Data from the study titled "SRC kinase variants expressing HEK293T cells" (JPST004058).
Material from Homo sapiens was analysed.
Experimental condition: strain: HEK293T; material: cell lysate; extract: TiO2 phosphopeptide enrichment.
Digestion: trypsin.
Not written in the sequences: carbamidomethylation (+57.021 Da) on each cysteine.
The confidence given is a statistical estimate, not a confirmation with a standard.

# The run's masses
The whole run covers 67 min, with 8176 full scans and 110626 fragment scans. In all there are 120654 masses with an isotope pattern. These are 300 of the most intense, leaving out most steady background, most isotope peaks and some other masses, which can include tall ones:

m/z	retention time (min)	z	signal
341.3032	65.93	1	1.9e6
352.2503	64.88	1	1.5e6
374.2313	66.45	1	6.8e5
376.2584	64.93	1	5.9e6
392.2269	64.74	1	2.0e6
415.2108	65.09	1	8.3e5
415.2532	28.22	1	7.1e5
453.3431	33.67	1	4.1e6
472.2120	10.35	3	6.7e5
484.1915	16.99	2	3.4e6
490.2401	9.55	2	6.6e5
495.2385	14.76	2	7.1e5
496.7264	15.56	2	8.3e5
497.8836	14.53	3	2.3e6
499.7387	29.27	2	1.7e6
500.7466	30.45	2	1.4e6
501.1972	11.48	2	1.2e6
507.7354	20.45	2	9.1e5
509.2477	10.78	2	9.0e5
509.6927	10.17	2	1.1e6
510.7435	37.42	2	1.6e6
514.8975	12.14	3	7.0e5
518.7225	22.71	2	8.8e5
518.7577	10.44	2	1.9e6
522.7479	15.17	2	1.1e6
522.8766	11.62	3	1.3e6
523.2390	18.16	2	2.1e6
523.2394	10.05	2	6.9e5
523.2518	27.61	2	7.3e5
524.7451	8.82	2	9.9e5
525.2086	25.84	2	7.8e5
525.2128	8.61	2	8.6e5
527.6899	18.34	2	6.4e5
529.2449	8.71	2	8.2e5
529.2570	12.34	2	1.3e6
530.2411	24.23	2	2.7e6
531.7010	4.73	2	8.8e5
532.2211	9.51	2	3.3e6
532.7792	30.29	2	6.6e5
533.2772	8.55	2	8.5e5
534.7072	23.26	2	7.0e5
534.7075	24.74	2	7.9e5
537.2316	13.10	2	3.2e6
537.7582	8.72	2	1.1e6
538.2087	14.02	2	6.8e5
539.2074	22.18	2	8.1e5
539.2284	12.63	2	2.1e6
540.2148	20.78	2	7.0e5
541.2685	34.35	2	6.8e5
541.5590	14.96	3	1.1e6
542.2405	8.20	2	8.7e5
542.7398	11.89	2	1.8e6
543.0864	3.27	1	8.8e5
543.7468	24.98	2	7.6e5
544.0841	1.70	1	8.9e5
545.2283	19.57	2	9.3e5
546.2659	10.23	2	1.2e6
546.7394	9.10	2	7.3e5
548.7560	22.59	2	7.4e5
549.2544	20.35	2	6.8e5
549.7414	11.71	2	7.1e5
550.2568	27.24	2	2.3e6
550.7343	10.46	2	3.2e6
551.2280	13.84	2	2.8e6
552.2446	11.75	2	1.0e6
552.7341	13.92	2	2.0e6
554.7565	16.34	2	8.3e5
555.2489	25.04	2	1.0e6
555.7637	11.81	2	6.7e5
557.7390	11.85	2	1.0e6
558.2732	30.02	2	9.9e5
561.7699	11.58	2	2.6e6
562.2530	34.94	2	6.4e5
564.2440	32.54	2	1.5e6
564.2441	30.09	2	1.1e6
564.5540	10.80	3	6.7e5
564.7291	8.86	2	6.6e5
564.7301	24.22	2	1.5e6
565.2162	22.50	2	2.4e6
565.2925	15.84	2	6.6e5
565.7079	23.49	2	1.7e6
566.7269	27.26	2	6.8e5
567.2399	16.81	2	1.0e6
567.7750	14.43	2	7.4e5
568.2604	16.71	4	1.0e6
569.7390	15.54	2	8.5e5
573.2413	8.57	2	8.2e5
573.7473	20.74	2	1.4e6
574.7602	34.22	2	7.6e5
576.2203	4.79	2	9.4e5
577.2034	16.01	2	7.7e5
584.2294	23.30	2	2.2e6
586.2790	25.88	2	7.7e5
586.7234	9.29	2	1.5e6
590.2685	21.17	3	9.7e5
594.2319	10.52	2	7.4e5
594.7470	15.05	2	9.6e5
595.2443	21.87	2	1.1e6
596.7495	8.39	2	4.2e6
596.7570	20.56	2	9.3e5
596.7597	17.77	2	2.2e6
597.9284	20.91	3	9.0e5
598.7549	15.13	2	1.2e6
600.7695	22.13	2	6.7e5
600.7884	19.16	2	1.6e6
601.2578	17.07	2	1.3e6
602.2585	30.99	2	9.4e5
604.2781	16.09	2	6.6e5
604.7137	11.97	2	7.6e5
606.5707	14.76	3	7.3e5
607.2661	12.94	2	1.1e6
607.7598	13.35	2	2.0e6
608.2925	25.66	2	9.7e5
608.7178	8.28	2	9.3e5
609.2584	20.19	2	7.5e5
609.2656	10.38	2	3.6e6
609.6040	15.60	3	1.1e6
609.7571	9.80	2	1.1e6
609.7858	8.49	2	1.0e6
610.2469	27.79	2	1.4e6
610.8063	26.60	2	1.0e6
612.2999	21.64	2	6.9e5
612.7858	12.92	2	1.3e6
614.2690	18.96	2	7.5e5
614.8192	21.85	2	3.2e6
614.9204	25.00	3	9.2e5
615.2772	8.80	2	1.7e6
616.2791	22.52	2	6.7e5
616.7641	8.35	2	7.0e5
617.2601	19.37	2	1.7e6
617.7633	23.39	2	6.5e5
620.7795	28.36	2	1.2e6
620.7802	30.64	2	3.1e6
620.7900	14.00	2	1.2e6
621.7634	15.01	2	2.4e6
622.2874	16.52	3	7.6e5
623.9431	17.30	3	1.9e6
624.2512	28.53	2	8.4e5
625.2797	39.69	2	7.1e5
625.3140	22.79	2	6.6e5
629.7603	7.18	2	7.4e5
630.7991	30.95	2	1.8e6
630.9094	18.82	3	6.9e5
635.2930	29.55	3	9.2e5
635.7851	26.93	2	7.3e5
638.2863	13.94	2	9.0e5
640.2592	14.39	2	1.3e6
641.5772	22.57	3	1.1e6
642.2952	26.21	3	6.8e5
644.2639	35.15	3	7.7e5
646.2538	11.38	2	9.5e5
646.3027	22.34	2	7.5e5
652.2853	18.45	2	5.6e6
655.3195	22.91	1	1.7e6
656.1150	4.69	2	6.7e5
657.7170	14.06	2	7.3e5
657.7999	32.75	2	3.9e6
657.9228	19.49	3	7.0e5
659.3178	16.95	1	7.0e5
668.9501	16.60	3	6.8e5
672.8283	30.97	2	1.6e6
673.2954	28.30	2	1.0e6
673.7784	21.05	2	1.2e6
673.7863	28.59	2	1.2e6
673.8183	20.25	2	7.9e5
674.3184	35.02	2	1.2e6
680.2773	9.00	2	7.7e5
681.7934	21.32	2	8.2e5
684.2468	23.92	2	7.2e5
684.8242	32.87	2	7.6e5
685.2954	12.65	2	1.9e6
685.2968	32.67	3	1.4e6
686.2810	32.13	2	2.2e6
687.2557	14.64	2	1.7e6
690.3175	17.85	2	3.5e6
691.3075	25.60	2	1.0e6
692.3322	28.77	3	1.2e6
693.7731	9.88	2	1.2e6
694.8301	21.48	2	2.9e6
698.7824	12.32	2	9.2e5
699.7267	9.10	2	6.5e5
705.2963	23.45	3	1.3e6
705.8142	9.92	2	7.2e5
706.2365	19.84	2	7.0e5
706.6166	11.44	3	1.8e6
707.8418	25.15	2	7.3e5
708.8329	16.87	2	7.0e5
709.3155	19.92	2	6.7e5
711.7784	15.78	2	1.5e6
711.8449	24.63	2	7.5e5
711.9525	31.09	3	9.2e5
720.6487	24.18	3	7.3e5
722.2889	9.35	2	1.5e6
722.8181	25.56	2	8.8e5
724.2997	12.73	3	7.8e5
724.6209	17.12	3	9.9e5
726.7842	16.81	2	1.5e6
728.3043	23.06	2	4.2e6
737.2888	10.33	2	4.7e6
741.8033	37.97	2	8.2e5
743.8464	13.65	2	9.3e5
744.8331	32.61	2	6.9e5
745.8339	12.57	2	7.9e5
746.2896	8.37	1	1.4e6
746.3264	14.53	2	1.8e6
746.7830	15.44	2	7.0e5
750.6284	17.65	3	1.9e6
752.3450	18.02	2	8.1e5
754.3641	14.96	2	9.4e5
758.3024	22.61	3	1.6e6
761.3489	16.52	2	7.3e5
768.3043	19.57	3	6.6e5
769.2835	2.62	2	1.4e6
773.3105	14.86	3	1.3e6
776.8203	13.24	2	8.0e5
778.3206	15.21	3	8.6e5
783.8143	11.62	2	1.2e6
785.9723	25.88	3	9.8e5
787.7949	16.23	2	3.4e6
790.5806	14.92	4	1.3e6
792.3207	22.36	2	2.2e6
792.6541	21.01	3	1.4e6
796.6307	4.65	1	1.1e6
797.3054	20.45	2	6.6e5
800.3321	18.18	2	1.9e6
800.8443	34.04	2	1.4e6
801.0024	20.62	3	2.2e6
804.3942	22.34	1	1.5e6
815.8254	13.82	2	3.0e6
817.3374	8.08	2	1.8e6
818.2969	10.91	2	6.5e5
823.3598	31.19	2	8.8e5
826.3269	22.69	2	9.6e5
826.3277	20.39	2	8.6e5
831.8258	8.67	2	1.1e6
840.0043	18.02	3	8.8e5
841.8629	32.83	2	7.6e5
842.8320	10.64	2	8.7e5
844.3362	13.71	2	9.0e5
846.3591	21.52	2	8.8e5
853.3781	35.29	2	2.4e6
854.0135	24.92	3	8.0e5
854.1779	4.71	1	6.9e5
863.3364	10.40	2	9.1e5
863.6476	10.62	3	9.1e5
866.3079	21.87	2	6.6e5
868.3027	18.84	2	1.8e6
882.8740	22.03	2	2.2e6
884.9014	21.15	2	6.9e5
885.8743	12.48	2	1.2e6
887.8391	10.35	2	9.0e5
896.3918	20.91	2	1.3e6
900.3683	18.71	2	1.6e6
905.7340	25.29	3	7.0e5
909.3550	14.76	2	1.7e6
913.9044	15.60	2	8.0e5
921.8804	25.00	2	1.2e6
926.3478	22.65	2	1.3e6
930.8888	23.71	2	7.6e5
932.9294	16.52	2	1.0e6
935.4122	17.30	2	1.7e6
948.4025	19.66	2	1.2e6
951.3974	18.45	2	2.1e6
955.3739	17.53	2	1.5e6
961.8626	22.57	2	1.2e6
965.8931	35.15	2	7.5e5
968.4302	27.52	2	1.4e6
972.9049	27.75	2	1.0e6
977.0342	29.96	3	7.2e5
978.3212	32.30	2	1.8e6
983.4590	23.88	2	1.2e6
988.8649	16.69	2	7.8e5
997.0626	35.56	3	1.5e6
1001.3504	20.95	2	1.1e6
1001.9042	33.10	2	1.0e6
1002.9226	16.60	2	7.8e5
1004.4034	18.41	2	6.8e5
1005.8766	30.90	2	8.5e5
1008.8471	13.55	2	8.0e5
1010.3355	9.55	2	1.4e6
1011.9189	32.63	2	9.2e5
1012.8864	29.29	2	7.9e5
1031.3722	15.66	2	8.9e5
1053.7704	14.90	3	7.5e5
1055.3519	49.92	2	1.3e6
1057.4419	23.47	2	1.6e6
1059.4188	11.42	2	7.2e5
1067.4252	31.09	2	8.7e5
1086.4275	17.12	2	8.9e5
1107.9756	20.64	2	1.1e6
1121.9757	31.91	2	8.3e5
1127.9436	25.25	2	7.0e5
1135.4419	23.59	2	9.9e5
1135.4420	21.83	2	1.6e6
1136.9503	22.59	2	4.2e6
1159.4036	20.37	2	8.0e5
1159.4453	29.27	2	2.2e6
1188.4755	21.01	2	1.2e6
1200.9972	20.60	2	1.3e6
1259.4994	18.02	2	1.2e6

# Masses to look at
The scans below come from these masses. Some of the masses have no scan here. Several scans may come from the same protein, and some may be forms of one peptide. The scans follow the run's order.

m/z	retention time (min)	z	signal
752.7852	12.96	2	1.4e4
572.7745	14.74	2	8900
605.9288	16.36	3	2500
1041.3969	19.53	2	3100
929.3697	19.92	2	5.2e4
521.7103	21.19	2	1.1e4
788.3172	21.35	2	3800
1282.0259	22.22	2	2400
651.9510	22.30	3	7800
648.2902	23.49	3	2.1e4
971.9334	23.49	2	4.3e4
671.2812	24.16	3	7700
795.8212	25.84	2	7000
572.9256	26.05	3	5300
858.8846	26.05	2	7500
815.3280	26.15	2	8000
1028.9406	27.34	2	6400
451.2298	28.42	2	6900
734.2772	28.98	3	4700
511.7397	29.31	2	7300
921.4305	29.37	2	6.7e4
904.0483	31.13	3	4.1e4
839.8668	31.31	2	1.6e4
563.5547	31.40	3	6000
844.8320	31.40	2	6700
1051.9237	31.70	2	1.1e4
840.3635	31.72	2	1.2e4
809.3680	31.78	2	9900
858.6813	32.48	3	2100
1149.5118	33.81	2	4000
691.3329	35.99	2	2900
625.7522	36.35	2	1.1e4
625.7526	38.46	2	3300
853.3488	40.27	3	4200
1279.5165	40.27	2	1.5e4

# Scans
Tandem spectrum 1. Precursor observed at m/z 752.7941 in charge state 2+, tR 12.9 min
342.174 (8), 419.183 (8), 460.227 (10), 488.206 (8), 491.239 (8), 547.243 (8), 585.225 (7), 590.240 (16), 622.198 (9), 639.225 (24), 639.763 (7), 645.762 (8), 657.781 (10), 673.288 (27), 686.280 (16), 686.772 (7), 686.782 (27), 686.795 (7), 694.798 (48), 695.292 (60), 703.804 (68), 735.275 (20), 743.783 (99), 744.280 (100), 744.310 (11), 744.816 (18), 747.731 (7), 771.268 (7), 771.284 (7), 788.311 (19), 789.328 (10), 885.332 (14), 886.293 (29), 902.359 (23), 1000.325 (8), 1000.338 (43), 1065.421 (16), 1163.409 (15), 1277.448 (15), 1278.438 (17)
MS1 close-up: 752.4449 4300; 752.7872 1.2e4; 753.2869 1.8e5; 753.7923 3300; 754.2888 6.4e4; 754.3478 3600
Best candidate: QVNYNDGS(+79.97)QEDR (99%)
Marked peaks: 419.183 = y3 +EDR; 547.243 = y4 +Q; 771.268 = y6 +GS(+79.97); 886.293 = y7 +D; 1000.338 = y8 +N; 1163.409 = y9 +Y; 1277.448 = y10 +N; 639.225 = y10²⁺; 342.174 = b3 +QVN; 673.288 = y6-H3PO4; 788.311 = y7-H3PO4; 902.359 = y8-H3PO4; 1065.421 = y9-H3PO4; 590.240 = y10-H3PO4²⁺; 639.763 = y11-H3PO4²⁺; 488.206 = b4-NH3; 703.804 = p-H3PO4²⁺; 743.783 = p-H2O²⁺; 744.280 = p-NH3²⁺

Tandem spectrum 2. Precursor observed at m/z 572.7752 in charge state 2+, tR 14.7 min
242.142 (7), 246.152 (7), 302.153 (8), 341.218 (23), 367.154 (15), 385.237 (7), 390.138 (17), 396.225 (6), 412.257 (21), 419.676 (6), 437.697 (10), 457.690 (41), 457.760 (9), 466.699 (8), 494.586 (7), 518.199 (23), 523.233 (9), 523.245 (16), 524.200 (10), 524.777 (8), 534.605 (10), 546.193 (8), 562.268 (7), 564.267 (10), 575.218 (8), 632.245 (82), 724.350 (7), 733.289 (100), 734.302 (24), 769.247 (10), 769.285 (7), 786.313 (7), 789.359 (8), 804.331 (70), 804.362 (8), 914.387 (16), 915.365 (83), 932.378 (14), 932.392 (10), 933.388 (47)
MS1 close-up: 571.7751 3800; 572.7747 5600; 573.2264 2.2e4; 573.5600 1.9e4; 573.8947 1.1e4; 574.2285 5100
Best candidate: VIQATGGGAY(+79.97)K (99%)
Marked peaks: 390.138 = y2 +Y(+79.97)K; 518.199 = y4 +GA; 575.218 = y5 +G; 632.245 = y6 +G; 733.289 = y7 +T; 367.154 = y7²⁺; 804.331 = y8 +A; 932.392 = y9 +Q; 466.699 = y9²⁺; 523.245 = y10²⁺ +I; 341.218 = b3 +VIQ; 412.257 = b4 +A; 786.313 = y8-H2O; 914.387 = y9-H2O; 915.365 = y9-NH3; 457.690 = y9-H2O²⁺; 564.267 = p-NH3²⁺

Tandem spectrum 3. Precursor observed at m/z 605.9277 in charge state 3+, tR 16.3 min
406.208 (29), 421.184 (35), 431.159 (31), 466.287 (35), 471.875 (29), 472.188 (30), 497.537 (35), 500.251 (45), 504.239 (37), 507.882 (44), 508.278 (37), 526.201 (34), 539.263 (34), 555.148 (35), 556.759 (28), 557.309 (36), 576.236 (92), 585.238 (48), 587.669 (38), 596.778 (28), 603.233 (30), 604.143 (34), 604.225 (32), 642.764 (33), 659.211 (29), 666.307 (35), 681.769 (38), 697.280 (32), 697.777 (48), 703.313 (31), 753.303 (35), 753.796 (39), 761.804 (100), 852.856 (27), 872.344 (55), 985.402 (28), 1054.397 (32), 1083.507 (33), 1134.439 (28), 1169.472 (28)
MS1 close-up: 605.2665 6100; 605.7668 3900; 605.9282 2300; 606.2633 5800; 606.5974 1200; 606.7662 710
Best candidate: IYQQNPEAY(+79.97)SHTER (60%); another sequence or form (40%)
Marked peaks: 872.344 = y6; 472.188 = y7²⁺ +A; 1169.472 = y9 +PE; 585.238 = y9²⁺; 1054.397 = y8-H2O; 576.236 = y9-H2O²⁺; 761.804 = y12-NH3²⁺; 697.280 = b11-H2O²⁺; 697.777 = b11-NH3²⁺

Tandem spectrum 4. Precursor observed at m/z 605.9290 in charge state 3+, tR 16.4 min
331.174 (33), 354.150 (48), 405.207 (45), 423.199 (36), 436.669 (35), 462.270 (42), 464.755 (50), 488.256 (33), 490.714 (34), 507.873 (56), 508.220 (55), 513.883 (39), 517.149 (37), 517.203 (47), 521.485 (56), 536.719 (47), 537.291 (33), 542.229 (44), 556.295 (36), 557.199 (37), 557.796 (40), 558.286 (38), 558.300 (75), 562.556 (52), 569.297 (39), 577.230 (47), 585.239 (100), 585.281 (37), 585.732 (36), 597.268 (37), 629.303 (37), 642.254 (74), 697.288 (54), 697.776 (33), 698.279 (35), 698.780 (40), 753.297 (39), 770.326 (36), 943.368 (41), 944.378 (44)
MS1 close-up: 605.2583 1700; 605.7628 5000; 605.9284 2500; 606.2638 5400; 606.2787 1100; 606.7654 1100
Best candidate: IYQQNPEAY(+79.97)SHTER (99%)
Marked peaks: 629.303 = y5; 436.669 = y6²⁺ +Y(+79.97); 943.368 = y7 +A; 536.719 = y8²⁺ +E; 585.239 = y9²⁺ +P; 642.254 = y10²⁺ +N; 770.326 = y12²⁺ +QQ; 513.883 = y12³⁺; 405.207 = b3 +IYQ; 697.288 = b11-H2O²⁺; 697.776 = b11-NH3²⁺; 698.279 = b11-NH3²⁺ iso1; 698.780 = b11-NH3²⁺ iso2; 944.378 = y7 iso1

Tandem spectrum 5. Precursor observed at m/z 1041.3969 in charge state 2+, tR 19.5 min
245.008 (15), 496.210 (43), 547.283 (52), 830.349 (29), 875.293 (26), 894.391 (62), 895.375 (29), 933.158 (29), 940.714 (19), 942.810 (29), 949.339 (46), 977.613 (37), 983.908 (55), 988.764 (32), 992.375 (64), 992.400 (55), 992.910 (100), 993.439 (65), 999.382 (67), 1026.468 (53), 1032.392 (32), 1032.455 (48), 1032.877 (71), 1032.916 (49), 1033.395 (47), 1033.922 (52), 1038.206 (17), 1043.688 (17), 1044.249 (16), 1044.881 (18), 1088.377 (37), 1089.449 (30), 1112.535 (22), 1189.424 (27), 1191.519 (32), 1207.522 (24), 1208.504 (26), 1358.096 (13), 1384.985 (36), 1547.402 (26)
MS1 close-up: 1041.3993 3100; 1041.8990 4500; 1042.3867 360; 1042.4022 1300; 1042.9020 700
Best candidate: S(+79.97)HSPSSPDPDTPS(+79.97)PVGDSR (25%); S(+79.97)HSPSSPDPDT(+79.97)PSPVGDSR (15%); S(+79.97)HS(+79.97)PSSPDPDTPSPVGDSR (5%); S(+79.97)HSPSSPDPDTPSPVGDS(+79.97)R (5%); another sequence or form (50%)
Marked peaks (best match): 1207.522 = y11; 875.293 = b8; 992.400 = p-H3PO4²⁺; 1032.392 = p-H2O²⁺; 1032.877 = p-NH3²⁺; 992.910 = p-H3PO4²⁺ iso1

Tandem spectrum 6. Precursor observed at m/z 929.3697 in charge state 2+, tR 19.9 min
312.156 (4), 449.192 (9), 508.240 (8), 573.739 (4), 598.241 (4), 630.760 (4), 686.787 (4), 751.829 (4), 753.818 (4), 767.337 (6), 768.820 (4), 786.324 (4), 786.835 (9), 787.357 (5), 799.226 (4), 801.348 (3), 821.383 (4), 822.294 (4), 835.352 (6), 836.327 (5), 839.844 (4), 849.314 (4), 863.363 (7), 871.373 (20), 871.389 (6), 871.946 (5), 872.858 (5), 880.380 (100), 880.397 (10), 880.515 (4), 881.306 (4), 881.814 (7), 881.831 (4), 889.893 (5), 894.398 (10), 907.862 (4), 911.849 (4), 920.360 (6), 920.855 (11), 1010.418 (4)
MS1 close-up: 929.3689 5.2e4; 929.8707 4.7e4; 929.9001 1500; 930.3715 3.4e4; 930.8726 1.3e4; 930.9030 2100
Best candidate: TSS(+79.97)LENHDQMSVNCR (60%); T(+79.97)SSLENHDQMSVNCR (20%); TS(+79.97)SLENHDQMSVNCR (15%)
Marked peaks (best match): 449.192 = y3 +NCR; 894.398 = y7; 573.739 = y9²⁺ +HD; 630.760 = y10²⁺ +N; 751.829 = y12²⁺ +LE; 849.314 = b7; 786.324 = y13-H3PO4²⁺; 880.380 = p-H3PO4²⁺; 920.360 = p-H2O²⁺; 920.855 = p-NH3²⁺

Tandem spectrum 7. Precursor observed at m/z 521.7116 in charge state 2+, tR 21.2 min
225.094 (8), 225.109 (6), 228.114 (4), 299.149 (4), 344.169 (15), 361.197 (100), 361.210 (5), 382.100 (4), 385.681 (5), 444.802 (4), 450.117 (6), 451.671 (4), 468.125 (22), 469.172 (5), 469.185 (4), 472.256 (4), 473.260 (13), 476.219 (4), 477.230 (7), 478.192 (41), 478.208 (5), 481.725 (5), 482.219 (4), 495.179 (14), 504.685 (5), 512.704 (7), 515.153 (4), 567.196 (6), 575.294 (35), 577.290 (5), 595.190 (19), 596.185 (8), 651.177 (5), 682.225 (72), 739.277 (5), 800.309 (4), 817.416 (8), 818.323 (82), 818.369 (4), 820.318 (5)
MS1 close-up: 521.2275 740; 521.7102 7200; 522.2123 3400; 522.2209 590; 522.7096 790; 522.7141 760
Best candidate: SHY(+79.97)VDWR (99%)
Marked peaks: 361.197 = y2 +WR; 476.219 = y3 +D; 575.294 = y4 +V; 818.323 = y5 +Y(+79.97); 478.192 = y6²⁺ +H; 225.094 = b2 +SH; 468.125 = b3 +Y(+79.97); 567.196 = b4 +V; 682.225 = b5 +D; 344.169 = y2-NH3; 800.309 = y5-H2O; 469.185 = y6-H2O²⁺; 450.117 = b3-H2O; 512.704 = p-H2O²⁺; 595.190 = HY(+79.97)VD internal

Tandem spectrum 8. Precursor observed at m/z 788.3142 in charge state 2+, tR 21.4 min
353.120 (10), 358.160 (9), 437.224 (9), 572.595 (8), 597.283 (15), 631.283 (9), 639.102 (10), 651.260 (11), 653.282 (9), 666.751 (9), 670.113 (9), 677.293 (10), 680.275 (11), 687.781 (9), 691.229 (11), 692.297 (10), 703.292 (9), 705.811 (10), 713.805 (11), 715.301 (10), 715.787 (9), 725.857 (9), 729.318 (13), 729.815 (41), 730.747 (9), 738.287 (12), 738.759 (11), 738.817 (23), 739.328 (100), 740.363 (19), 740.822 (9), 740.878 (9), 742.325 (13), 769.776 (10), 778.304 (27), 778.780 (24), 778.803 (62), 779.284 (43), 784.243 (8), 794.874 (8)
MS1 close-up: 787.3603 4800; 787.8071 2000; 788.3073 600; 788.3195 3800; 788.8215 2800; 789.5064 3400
Best candidate: EGEDSS(+79.97)VIHYDDK as its M+2 isotope (15%); EGEDS(+79.97)SVIHYDDK as its M+2 isotope (15%); another sequence or form (70%)
Marked peaks (best match): 677.293 = y5; 784.243 = b7; 778.304 = p-H2O²⁺; 778.803 = p-NH3²⁺

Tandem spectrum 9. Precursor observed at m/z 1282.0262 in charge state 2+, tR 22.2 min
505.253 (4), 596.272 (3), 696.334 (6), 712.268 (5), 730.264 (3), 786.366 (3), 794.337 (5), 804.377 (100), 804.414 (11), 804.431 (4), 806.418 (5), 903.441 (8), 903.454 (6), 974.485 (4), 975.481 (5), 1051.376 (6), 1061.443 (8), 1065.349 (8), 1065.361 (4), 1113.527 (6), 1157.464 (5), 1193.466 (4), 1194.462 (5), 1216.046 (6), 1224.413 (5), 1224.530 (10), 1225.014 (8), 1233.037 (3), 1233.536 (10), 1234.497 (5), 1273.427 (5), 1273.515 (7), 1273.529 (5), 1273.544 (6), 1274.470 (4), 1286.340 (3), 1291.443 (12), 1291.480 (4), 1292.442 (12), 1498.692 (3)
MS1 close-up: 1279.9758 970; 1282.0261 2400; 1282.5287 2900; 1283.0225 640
Best candidate: (-17.03)-QENSSNSS(+79.97)PAPEPNSAVPSDGTEAK (85%); another sequence or form (15%)
Marked peaks: 505.253 = y5; 804.377 = y8 +PSD; 903.441 = y9 +V; 974.485 = y10 +A; 1498.692 = y15; 1061.443 = y21²⁺; 730.264 = b7; 1065.349 = b10 +S(+79.97)PA; 1291.443 = b12 +PE; 786.366 = y8-H2O; 1193.466 = b12-H3PO4; 1273.427 = b12-H2O; 1233.037 = p-H3PO4²⁺; 1273.515 = p-NH3²⁺; 975.481 = y10 iso1; 1194.462 = b12-H3PO4 iso1; 1292.442 = b12 iso1

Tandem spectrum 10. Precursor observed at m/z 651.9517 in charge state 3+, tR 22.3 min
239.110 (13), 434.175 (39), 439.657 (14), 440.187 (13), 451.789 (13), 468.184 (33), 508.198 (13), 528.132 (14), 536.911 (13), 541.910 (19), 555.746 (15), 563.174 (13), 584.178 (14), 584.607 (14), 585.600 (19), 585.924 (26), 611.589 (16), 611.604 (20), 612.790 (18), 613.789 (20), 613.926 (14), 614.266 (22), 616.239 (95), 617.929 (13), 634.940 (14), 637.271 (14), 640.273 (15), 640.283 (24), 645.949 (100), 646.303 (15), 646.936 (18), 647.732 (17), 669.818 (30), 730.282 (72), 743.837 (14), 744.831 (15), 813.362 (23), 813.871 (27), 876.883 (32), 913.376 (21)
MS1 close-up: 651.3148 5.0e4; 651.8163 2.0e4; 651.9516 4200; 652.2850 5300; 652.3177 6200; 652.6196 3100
Best candidate: NSEHITYLEHNPY(+79.97)EK (60%); another sequence or form (40%)
Marked peaks: 616.239 = y4; 730.282 = y5 +N; 434.175 = y6²⁺ +H; 743.837 = y11²⁺; 541.910 = y12³⁺ +H; 876.883 = y13²⁺ +E; 468.184 = b4; 612.790 = b10²⁺; 669.818 = b11²⁺ +N; 440.187 = a4; 645.949 = p-H2O³⁺; 584.178 = NPY(+79.97)E internal

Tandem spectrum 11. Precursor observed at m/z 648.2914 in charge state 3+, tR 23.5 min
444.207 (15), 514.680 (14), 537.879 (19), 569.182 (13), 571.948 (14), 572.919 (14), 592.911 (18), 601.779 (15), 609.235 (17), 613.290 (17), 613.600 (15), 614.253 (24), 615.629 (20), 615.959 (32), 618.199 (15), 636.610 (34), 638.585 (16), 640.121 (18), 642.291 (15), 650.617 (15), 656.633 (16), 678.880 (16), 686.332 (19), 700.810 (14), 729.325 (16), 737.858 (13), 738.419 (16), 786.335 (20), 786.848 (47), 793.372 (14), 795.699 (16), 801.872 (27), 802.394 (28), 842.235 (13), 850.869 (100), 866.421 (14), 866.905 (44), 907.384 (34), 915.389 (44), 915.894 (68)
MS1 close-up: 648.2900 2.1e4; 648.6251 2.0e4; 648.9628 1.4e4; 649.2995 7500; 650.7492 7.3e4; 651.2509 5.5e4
Best candidate: IEENSLKEEES(+79.97)IEGEK (85%); another sequence or form (15%)
Marked peaks: 729.325 = y12²⁺; 850.869 = y14²⁺ +EN; 915.389 = y15²⁺ +E; 686.332 = b6; 444.207 = y4-H2O; 801.872 = y14-H3PO4²⁺; 615.629 = p-H3PO4³⁺; 642.291 = p-H2O³⁺; 615.959 = p-H3PO4³⁺ iso1; 915.894 = y15²⁺ iso1

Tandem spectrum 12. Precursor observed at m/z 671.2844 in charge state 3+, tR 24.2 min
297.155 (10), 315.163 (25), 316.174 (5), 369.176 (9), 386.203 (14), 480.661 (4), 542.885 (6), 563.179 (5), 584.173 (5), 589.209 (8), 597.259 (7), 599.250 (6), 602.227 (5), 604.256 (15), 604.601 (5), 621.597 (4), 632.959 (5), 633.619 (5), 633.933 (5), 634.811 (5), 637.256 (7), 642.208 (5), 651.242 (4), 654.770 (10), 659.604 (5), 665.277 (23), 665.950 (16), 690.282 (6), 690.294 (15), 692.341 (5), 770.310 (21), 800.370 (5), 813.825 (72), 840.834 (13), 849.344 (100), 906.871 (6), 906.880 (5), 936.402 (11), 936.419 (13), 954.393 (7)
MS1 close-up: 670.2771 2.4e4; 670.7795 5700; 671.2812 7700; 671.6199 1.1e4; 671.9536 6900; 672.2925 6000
Best candidate: NSIASCADEQPHIGNY(+79.97)R (99%)
Marked peaks: 589.209 = y4; 936.402 = y7 +PHI; 597.259 = y9²⁺ +EQ; 654.770 = y10²⁺ +D; 690.294 = y11²⁺ +A; 770.310 = y12²⁺ +C; 813.825 = y13²⁺ +S; 849.344 = y14²⁺ +A; 604.256 = y15³⁺ +I; 315.163 = b3 +NSI; 386.203 = b4 +A; 840.834 = y14-NH3²⁺; 297.155 = b3-H2O; 369.176 = b4-NH3; 665.277 = p-H2O³⁺

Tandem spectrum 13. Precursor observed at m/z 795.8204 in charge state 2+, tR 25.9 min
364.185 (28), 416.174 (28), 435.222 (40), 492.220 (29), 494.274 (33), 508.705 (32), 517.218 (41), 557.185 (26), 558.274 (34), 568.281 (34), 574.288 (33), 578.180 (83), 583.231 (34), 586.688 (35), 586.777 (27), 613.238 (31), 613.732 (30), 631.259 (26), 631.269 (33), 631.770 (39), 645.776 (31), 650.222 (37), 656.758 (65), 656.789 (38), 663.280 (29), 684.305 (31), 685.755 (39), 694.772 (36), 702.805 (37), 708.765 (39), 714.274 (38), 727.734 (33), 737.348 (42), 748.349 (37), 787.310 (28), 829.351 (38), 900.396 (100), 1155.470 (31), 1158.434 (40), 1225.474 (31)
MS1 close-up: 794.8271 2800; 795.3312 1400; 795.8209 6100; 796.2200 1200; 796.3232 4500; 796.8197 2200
Best candidate: MFHGIQDY(+79.97)EENK (90%)
Marked peaks: 656.758 = y10²⁺; 416.174 = b3 +MFH; 829.351 = b7; 1158.434 = y9-NH3; 568.281 = b5-H2O; 787.310 = p-NH3²⁺

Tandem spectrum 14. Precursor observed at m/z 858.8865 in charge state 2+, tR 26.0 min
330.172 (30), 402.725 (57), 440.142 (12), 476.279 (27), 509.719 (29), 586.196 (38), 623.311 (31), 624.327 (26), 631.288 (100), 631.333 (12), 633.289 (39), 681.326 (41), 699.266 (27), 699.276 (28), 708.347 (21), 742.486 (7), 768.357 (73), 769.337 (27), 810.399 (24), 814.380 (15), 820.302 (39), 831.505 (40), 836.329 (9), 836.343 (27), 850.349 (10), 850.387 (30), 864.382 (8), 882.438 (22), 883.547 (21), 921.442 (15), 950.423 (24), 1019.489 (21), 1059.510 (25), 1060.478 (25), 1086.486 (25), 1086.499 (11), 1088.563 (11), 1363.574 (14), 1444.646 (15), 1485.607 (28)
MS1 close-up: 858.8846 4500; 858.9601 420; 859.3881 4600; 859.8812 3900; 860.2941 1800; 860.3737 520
Best candidate: Y(+79.97)LDNIHLHPEEEK (99%)
Marked peaks: 631.288 = y5; 768.357 = y6 +H; 623.311 = y10²⁺; 586.196 = b4; 699.276 = b5 +I; 836.329 = b6 +H; 1086.486 = b8 +LH; 850.387 = p-NH3²⁺

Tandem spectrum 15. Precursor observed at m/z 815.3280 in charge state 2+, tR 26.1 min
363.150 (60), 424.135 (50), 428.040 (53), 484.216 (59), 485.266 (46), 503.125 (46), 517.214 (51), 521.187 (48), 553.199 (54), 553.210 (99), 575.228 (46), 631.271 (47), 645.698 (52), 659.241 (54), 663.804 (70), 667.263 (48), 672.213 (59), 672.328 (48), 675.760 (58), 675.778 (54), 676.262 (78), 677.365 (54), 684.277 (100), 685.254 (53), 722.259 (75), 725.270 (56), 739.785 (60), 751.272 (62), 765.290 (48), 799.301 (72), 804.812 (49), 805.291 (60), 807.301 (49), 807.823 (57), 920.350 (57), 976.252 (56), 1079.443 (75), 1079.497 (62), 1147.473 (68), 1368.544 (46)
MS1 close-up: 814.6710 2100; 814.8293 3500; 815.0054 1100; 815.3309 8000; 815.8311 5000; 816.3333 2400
Best candidate: DFCQGNQLNYY(+79.97)K (70%); DFCQGNQLNY(+79.97)YK (20%)
Marked peaks (best match): 553.210 = y3 +YY(+79.97)K; 1079.443 = y8; 684.277 = y10²⁺ +CQ; 722.259 = b6; 675.760 = y10-NH3²⁺; 676.262 = y10-NH3²⁺ iso1

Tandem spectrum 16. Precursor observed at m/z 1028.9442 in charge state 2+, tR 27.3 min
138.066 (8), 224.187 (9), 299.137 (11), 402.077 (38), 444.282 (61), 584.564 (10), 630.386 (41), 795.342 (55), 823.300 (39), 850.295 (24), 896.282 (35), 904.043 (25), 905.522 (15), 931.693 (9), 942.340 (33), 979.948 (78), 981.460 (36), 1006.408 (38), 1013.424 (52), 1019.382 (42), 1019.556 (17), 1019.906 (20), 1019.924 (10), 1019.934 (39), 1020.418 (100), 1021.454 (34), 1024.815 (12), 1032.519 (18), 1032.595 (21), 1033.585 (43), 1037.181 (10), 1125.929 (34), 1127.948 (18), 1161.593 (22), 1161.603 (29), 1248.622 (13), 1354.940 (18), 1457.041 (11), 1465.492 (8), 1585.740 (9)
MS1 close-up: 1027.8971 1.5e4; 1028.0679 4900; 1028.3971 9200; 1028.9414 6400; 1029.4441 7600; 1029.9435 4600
Best candidate: NHS(+79.97)DSSTSESEVSSVSPLK (30%); NHSDS(+79.97)STSESEVSSVSPLK (15%); NHSDSS(+79.97)TSESEVSSVSPLK (5%); another sequence or form (50%)
Marked peaks (best match): 444.282 = y4; 630.386 = y6 +SV; 1161.603 = y11; 1248.622 = y12 +S; 896.282 = b8; 402.077 = b3-NH3; 979.948 = p-H3PO4²⁺; 1019.934 = p-H2O²⁺; 1020.418 = p-NH3²⁺

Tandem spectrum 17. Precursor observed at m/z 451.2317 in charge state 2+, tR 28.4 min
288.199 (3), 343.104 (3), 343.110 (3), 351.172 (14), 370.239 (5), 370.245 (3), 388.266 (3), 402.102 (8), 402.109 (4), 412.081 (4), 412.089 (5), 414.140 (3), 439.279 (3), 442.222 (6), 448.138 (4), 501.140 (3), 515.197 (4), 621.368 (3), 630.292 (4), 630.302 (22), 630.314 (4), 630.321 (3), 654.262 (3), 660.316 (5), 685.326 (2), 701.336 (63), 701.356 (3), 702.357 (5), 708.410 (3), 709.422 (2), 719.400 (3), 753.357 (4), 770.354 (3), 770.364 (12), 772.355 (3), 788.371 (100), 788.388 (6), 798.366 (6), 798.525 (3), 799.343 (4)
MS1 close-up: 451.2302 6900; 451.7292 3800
Best candidate: LSAY(+79.97)VLR (50%); LSAY(+79.97)VIR (50%)
Marked peaks (best match): 288.199 = y2 +LR; 630.302 = y4 +Y(+79.97)V; 701.336 = y5 +A; 351.172 = y5²⁺; 788.371 = y6 +S; 515.197 = b4; 370.245 = y3-NH3; 770.364 = y6-H2O; 442.222 = p-H2O²⁺; 343.104 = Y(+79.97)V internal; 402.109 = SAY(+79.97) internal; 414.140 = AY(+79.97)V internal

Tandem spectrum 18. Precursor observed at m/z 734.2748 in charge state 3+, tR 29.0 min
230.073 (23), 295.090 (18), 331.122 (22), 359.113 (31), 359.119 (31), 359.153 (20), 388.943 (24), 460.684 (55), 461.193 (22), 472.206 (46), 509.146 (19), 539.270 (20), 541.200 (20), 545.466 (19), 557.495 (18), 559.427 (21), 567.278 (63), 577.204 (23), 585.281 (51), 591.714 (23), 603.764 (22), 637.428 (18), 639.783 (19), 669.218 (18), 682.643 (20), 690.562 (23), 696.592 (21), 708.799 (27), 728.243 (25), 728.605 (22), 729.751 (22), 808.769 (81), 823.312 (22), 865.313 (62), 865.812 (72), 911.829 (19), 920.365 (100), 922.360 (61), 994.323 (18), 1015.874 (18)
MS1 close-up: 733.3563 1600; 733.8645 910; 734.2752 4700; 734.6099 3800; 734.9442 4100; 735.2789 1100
Best candidate: DGGELLCCDTCPSSY(+79.97)HIH (85%); another sequence or form (15%)
Marked peaks: 823.312 = y6; 920.365 = y7 +P; 460.684 = y7²⁺; 808.769 = y12²⁺; 865.313 = y13²⁺ +L; 230.073 = b3 +DGG; 359.119 = b4 +E; 472.206 = b5 +L; 585.281 = b6 +L; 567.278 = b6-H2O; 331.122 = a4; 728.605 = p-NH3³⁺; 865.812 = y13²⁺ iso1

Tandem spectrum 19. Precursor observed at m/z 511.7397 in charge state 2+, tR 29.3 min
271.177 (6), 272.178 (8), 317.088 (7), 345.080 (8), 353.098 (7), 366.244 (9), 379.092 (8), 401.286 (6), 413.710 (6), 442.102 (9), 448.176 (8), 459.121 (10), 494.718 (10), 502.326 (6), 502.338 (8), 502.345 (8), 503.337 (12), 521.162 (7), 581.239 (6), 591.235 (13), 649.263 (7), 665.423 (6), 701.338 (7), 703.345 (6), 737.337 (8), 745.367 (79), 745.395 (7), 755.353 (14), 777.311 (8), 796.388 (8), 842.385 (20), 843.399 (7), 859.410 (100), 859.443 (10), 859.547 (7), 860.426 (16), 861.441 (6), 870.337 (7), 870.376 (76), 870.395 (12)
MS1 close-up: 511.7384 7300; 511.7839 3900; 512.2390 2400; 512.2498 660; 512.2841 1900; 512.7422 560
Best candidate: YNY(+79.97)TLLR (99%)
Marked peaks: 401.286 = y3 +LLR; 502.338 = y4 +T; 745.367 = y5 +Y(+79.97); 859.410 = y6 +N; 271.177 = y2-NH3; 842.385 = y6-NH3

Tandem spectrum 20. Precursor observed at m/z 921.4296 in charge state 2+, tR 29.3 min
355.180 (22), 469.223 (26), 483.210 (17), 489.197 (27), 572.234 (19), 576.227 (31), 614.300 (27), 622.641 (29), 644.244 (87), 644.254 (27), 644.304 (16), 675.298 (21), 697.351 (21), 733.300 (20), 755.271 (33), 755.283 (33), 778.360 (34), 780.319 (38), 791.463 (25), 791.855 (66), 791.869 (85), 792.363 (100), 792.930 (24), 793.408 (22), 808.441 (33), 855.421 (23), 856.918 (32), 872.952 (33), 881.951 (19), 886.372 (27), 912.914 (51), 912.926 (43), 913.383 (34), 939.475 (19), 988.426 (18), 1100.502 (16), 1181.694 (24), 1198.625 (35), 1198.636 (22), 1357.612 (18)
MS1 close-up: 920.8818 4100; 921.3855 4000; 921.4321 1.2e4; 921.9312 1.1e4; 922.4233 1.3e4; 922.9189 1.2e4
Best candidate: no peptide assigned

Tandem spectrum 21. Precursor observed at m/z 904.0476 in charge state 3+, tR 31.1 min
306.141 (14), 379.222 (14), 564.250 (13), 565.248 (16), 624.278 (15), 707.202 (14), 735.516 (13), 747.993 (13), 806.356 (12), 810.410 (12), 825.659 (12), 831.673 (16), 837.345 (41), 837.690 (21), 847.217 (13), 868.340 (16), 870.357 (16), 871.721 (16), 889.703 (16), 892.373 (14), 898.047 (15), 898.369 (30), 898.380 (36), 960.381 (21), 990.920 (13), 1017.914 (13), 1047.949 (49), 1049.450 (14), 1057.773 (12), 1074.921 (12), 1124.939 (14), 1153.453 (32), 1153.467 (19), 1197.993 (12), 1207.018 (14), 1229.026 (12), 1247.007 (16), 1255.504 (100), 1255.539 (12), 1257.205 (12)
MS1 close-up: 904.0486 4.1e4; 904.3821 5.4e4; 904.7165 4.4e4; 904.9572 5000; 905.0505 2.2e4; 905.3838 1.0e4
Best candidate: TVGFGTNNSEHITY(+79.97)LEHNPY(+79.97)EK (90%)
Marked peaks: 960.381 = y14²⁺; 1124.939 = y17²⁺ +TNN; 1153.467 = y18²⁺ +G; 1255.504 = y20²⁺ +GF; 870.357 = y21³⁺ +V; 990.920 = b17²⁺; 1047.949 = b18²⁺ +N; 1247.007 = y20-NH3²⁺; 564.250 = b11-NH3²⁺; 898.047 = p-H2O³⁺; 898.369 = p-NH3³⁺; 898.380 = p-H2O³⁺ iso1

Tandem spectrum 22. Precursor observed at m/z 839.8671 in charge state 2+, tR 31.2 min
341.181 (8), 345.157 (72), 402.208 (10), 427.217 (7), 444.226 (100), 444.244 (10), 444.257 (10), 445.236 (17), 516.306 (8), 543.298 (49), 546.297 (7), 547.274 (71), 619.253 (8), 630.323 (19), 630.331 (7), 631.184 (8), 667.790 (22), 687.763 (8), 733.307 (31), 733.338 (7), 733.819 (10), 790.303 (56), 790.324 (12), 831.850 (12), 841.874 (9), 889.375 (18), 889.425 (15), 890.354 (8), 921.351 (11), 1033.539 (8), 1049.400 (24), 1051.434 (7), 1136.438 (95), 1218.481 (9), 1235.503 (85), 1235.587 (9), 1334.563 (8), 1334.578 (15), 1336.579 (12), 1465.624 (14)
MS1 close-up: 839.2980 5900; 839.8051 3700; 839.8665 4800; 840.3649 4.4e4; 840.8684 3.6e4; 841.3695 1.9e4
Best candidate: NVMVVSCVY(+79.97)PSSEK (99%)
Marked peaks: 547.274 = y5; 790.303 = y6 +Y(+79.97); 889.375 = y7 +V; 1049.400 = y8 +C; 1136.438 = y9 +S; 1235.503 = y10 +V; 1334.563 = y11 +V; 667.790 = y11²⁺; 1465.624 = y12 +M; 733.307 = y12²⁺; 345.157 = b3 +NVM; 444.226 = b4 +V; 543.298 = b5 +V; 630.331 = b6 +S; 889.425 = b8 +CV; 1218.481 = y10-NH3

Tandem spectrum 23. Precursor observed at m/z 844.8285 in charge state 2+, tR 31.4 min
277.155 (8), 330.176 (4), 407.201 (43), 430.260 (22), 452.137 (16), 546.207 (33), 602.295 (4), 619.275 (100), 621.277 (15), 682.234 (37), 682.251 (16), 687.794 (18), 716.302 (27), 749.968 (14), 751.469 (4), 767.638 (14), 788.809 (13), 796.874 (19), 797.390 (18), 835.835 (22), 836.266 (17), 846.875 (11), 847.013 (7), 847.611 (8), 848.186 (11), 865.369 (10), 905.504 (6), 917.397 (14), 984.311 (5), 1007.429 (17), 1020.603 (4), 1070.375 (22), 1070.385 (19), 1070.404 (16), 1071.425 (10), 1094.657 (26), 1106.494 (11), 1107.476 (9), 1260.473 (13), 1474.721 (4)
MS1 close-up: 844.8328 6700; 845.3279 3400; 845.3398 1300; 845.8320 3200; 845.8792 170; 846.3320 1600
Best candidate: AY(+79.97)HMVCLDPDMEK (99%)
Marked peaks: 407.201 = y3 +MEK; 619.275 = y5 +PD; 1007.429 = y8 +CLD; 1106.494 = y9 +V; 687.794 = y11²⁺ +HM; 452.137 = b3 +AY(+79.97)H; 682.234 = b5 +MV; 1070.385 = b8 +CLD; 716.302 = y6-H2O; 835.835 = p-H2O²⁺

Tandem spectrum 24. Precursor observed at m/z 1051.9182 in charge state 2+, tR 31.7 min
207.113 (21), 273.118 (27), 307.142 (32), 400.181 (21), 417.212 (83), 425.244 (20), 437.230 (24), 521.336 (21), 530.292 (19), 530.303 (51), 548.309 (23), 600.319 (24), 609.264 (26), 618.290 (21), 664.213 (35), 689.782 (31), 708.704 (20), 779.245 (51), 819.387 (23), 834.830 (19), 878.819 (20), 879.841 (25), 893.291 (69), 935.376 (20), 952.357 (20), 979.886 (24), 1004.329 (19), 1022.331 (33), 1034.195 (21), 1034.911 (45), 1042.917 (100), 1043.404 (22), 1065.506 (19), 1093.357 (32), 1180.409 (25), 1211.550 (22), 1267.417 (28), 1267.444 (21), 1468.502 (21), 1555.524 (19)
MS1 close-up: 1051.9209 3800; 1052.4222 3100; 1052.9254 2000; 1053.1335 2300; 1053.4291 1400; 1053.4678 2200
Best candidate: SFISISNSSSAENDNY(+79.97)CK (99%)
Marked peaks: 307.142 = y2 +CK; 664.213 = y4 +NY(+79.97); 779.245 = y5 +D; 893.291 = y6 +N; 1022.331 = y7 +E; 1093.357 = y8 +A; 1180.409 = y9 +S; 1267.417 = y10 +S; 1468.502 = y12 +NS; 1555.524 = y13 +S; 834.830 = y14²⁺ +I; 548.309 = b5; 1004.329 = y7-H2O; 417.212 = b4-H2O; 530.292 = b5-H2O; 819.387 = b8-NH3; 207.113 = a2; 1042.917 = p-H2O²⁺; 1043.404 = p-NH3²⁺

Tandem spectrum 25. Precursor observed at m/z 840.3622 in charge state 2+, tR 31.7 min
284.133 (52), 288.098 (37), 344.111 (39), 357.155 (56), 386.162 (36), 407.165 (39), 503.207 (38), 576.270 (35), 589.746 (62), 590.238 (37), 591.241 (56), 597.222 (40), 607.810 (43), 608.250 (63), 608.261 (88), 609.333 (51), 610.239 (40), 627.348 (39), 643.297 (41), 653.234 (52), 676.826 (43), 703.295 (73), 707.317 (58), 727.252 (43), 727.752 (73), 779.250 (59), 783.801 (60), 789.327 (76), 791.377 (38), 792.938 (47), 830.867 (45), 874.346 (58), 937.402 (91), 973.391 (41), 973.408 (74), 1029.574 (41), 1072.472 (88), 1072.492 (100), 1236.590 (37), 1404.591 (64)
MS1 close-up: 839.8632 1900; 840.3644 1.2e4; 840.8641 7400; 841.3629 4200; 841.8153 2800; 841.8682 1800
Best candidate: AGFSGGMVVDY(+79.97)PNSAK (90%)
Marked peaks: 874.346 = y7; 973.408 = y8 +V; 1072.472 = y9 +V; 1404.591 = y13; 608.250 = b7; 707.317 = b8 +V; 590.238 = b7-H2O; 791.377 = p-H3PO4²⁺

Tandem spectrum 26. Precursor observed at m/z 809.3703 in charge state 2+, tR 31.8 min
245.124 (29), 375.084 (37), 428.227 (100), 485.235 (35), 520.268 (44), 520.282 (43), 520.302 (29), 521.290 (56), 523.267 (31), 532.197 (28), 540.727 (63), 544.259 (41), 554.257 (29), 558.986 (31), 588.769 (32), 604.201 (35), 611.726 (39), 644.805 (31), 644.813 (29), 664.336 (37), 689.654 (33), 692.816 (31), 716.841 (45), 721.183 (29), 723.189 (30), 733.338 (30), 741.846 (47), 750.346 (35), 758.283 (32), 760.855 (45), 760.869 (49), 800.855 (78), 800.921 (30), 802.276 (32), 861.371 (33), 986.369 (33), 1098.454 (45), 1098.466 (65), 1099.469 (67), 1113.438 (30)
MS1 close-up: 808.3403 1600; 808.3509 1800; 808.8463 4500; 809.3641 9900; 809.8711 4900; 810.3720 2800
Best candidate: RGVDY(+79.97)NAEIPFEK (60%); another sequence or form (40%)
Marked peaks: 520.282 = y4; 428.227 = b4; 1098.466 = b9; 540.727 = b9-H2O²⁺; 800.855 = p-NH3²⁺; 1099.469 = b9 iso1

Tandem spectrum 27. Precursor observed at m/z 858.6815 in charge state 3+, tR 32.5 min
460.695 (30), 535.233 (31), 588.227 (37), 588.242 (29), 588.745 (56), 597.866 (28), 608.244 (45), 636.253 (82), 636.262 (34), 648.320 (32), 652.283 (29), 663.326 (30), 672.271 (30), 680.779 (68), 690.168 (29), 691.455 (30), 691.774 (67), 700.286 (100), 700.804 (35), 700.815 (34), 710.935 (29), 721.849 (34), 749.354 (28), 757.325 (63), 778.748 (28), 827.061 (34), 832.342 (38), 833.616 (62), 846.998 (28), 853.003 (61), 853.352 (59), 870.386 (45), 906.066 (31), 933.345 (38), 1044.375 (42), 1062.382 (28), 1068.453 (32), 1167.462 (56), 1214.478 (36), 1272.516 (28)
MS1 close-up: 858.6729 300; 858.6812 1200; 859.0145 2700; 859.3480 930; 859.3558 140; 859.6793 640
Best candidate: NQDETEDTELQGM(+15.99)NEY(+79.97)LSSFK (45%); NQDETEDTELQGM(+15.99)NEYLS(+79.97)SFK (30%); NQDETEDTELQGM(+15.99)NEYLSS(+79.97)FK (15%)
Marked peaks (best match): 1214.478 = y9; 636.253 = y10²⁺ +G; 700.286 = y11²⁺ +Q; 588.227 = b5; 933.345 = b8 +EDT; 1062.382 = b9 +E; 691.774 = y11-NH3²⁺; 1044.375 = b9-H2O; 853.003 = p-NH3³⁺

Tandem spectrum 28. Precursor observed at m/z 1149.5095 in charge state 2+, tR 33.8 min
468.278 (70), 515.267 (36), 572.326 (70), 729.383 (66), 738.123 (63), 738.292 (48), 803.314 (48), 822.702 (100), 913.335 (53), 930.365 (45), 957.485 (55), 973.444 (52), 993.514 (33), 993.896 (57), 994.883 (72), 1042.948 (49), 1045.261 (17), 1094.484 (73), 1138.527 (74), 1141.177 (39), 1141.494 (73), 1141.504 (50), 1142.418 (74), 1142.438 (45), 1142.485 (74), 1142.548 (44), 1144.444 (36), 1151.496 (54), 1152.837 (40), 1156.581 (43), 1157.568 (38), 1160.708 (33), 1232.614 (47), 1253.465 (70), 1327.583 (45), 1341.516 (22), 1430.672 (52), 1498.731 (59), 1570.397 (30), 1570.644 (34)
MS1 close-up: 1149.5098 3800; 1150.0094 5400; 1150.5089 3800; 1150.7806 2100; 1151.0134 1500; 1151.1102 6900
Best candidate: TLAQAMLNNAQPDQY(+79.97)EAPDK (60%); another sequence or form (40%)
Marked peaks: 930.365 = y7; 1142.438 = y9 +PD; 1341.516 = y11 +AQ; 729.383 = b7; 957.485 = b9 +NN; 1156.581 = b11 +AQ; 913.335 = y7-NH3; 1253.465 = y10-NH3

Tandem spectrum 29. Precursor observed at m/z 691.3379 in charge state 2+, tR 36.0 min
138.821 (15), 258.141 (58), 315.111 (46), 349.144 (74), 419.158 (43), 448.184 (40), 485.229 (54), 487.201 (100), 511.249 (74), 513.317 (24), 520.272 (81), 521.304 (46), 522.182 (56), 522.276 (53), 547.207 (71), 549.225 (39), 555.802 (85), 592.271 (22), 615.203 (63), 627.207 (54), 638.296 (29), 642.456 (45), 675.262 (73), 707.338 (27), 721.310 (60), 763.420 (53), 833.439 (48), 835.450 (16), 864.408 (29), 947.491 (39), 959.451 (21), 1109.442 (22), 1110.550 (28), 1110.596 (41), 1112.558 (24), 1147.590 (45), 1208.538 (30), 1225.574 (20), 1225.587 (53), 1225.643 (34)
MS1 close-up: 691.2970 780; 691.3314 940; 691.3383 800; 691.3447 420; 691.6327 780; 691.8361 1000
Best candidate: GVDYNAEIPFEK (99%)
Marked peaks: 520.272 = y4; 833.439 = y7 +AEI; 947.491 = y8 +N; 1110.550 = y9 +Y; 1225.574 = y10 +D; 549.225 = b5; 959.451 = b9; 258.141 = y2-H2O; 1208.538 = y10-NH3

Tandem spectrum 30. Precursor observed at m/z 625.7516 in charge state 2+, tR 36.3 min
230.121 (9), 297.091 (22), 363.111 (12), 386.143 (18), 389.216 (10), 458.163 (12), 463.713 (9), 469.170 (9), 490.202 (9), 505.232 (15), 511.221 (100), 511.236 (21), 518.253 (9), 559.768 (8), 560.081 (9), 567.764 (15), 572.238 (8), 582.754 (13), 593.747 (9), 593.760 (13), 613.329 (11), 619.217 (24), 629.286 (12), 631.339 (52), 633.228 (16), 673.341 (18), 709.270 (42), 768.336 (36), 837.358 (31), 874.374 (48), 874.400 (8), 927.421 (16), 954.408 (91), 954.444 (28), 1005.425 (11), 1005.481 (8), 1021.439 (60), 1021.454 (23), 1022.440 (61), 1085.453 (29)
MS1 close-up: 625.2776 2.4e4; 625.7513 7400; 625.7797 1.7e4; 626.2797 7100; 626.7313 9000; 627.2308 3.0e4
Best candidate: Y(+79.97)GIKPEWMM(+15.99) (95%)
Marked peaks: 297.091 = y2 +MM(+15.99); 709.270 = y5 +PEW; 837.358 = y6 +K; 768.336 = b6; 954.408 = b7 +W; 1085.453 = b8 +M; 386.143 = a3

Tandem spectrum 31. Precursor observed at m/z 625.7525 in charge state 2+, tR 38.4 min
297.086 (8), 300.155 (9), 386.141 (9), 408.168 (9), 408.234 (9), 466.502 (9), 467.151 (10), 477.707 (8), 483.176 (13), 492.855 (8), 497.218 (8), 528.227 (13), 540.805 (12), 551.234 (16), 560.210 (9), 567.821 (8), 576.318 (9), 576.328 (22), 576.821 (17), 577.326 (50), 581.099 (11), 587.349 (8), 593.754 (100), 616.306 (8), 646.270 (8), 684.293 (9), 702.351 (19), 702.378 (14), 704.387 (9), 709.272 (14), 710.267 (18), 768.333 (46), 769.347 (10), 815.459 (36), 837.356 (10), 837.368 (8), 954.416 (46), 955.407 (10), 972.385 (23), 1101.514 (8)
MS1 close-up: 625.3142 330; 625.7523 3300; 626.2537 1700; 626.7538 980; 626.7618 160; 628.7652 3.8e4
Same precursor as scan 30, but 2 min later. A modification may sit on another residue here, which would move the fragments between the two sites. The peaks in common include scan 30's b6, b7, y5 and y6.
Best candidate: Y(+79.97)GIKPEWM(+15.99)M (98%)
Marked peaks: 483.176 = y3 +WM(+15.99)M; 709.272 = y5 +PE; 837.368 = y6 +K; 768.333 = b6; 954.416 = b7 +W; 477.707 = b7²⁺; 551.234 = b8²⁺ +M(+15.99); 593.754 = p-CH4SO²⁺

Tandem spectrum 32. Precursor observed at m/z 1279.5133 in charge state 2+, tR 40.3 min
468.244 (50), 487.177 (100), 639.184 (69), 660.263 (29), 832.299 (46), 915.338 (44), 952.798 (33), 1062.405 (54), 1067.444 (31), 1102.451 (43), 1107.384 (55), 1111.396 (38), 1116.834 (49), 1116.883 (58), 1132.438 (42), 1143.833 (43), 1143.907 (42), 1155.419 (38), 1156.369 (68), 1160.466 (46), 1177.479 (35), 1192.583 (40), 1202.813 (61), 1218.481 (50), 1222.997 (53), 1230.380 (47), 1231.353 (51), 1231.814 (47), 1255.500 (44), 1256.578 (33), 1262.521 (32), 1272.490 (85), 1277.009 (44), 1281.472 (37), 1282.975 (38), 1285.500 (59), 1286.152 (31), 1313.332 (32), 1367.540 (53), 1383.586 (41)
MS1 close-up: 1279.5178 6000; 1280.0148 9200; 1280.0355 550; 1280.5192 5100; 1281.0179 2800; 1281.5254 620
Best candidate: NQDETEDTELQGMNEY(+79.97)LSSFK (90%)
Marked peaks: 468.244 = y4; 1067.444 = y8; 1255.500 = y10 +GM; 1383.586 = y11 +Q; 487.177 = b4; 832.299 = b7 +TED; 1062.405 = b9 +TE; 915.338 = b8-H2O; 1285.500 = b11-H2O

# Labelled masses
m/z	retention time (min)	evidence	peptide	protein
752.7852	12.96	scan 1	QVNYNDGS(+79.97)QEDR	CHD4
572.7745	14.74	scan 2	VIQATGGGAY(+79.97)K	PANK4
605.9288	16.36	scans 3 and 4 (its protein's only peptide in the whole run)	IYQQNPEAY(+79.97)SHTER	XYLB (rests on one peptide)
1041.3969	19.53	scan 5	S(+79.97)HSPSSPDPDTPS(+79.97)PVGDSR (only a guess)	STIM1, if the peptide is right
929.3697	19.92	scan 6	TSS(+79.97)LENHDQMSVNCR (site uncertain)	DICER1
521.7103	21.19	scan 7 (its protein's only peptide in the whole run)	SHY(+79.97)VDWR	MRPS14 (rests on one peptide)
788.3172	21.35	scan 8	EGEDSS(+79.97)VIHYDDK as its M+2 isotope (only a guess)	CHD4, if the peptide is right
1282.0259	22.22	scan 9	(-17.03)-QENSSNSS(+79.97)PAPEPNSAVPSDGTEAK	BCL7A
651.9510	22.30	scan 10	NSEHITYLEHNPY(+79.97)EK (uncertain)	CDC5L, if the peptide is right
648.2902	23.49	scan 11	IEENSLKEEES(+79.97)IEGEK	CHD4
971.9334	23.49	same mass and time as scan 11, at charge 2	IEENSLKEEES(+79.97)IEGEK	CHD4
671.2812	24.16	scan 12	NSIASCADEQPHIGNY(+79.97)R	MARK3
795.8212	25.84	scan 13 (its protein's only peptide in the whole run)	MFHGIQDY(+79.97)EENK	PHYH (rests on one peptide)
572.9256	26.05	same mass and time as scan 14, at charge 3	Y(+79.97)LDNIHLHPEEEK	UBXN6
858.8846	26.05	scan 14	Y(+79.97)LDNIHLHPEEEK	UBXN6
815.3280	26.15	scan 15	DFCQGNQLNYY(+79.97)K (site uncertain)	DICER1
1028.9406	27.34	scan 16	NHS(+79.97)DSSTSESEVSSVSPLK (only a guess)	PPP4R2, if the peptide is right
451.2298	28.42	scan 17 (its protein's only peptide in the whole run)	LSAY(+79.97)VLR (I or L uncertain)	MOAP1 (or a close relative) (rests on one peptide)
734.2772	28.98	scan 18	DGGELLCCDTCPSSY(+79.97)HIH	CHD4
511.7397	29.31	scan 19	YNY(+79.97)TLLR	UBXN6
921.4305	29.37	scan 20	no label	-
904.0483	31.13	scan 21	TVGFGTNNSEHITY(+79.97)LEHNPY(+79.97)EK	CDC5L
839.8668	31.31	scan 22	NVMVVSCVY(+79.97)PSSEK	PPP4R2
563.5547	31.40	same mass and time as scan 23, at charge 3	AY(+79.97)HMVCLDPDMEK	CHD4
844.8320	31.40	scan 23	AY(+79.97)HMVCLDPDMEK	CHD4
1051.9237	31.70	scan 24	SFISISNSSSAENDNY(+79.97)CK	DICER1
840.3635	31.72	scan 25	AGFSGGMVVDY(+79.97)PNSAK	BUD23
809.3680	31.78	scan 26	RGVDY(+79.97)NAEIPFEK (uncertain)	CDC5L, if the peptide is right
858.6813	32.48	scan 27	NQDETEDTELQGM(+15.99)NEY(+79.97)LSSFK (site uncertain)	CHD4
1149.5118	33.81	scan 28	TLAQAMLNNAQPDQY(+79.97)EAPDK (uncertain)	TNPO1, if the peptide is right
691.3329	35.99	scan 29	GVDYNAEIPFEK	CDC5L
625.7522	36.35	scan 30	Y(+79.97)GIKPEWMM(+15.99)	CHD4 (or a close relative)
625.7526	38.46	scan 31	Y(+79.97)GIKPEWM(+15.99)M	CHD4 (or a close relative)
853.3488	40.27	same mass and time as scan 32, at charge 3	NQDETEDTELQGMNEY(+79.97)LSSFK	CHD4
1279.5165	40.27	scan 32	NQDETEDTELQGMNEY(+79.97)LSSFK	CHD4

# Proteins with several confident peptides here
- Scans 1, 11, 18, 23, 27, 30, 31 and 32: 6 peptides of Chromodomain-helicase-DNA-binding protein 4 (CHD4, Q14839). These scans cover residues 391-403, 457-474, 615-623, 1261-1281, 1342-1353 and 1566-1581 of its 1912 residues. 1 of the peptides could also come from a close relative. Scan 8 may belong here too.
- Scans 6, 15 and 24: 3 peptides of Endoribonuclease Dicer (DICER1, Q9UPY3). These scans cover residues 1106-1123, 1140-1154 and 1195-1206 of its 1922 residues.
- Scans 14 and 19: 2 peptides of UBX domain-containing protein 6 (UBXN6, Q9BZV1). These scans cover residues 181-193 and 334-340 of its 441 residues.
- Scans 21 and 29: 2 peptides of Cell division cycle 5-like protein (CDC5L, Q99459). These scans cover residues 207-218 and 602-623 of its 802 residues. Scans 10 and 26 may belong here too.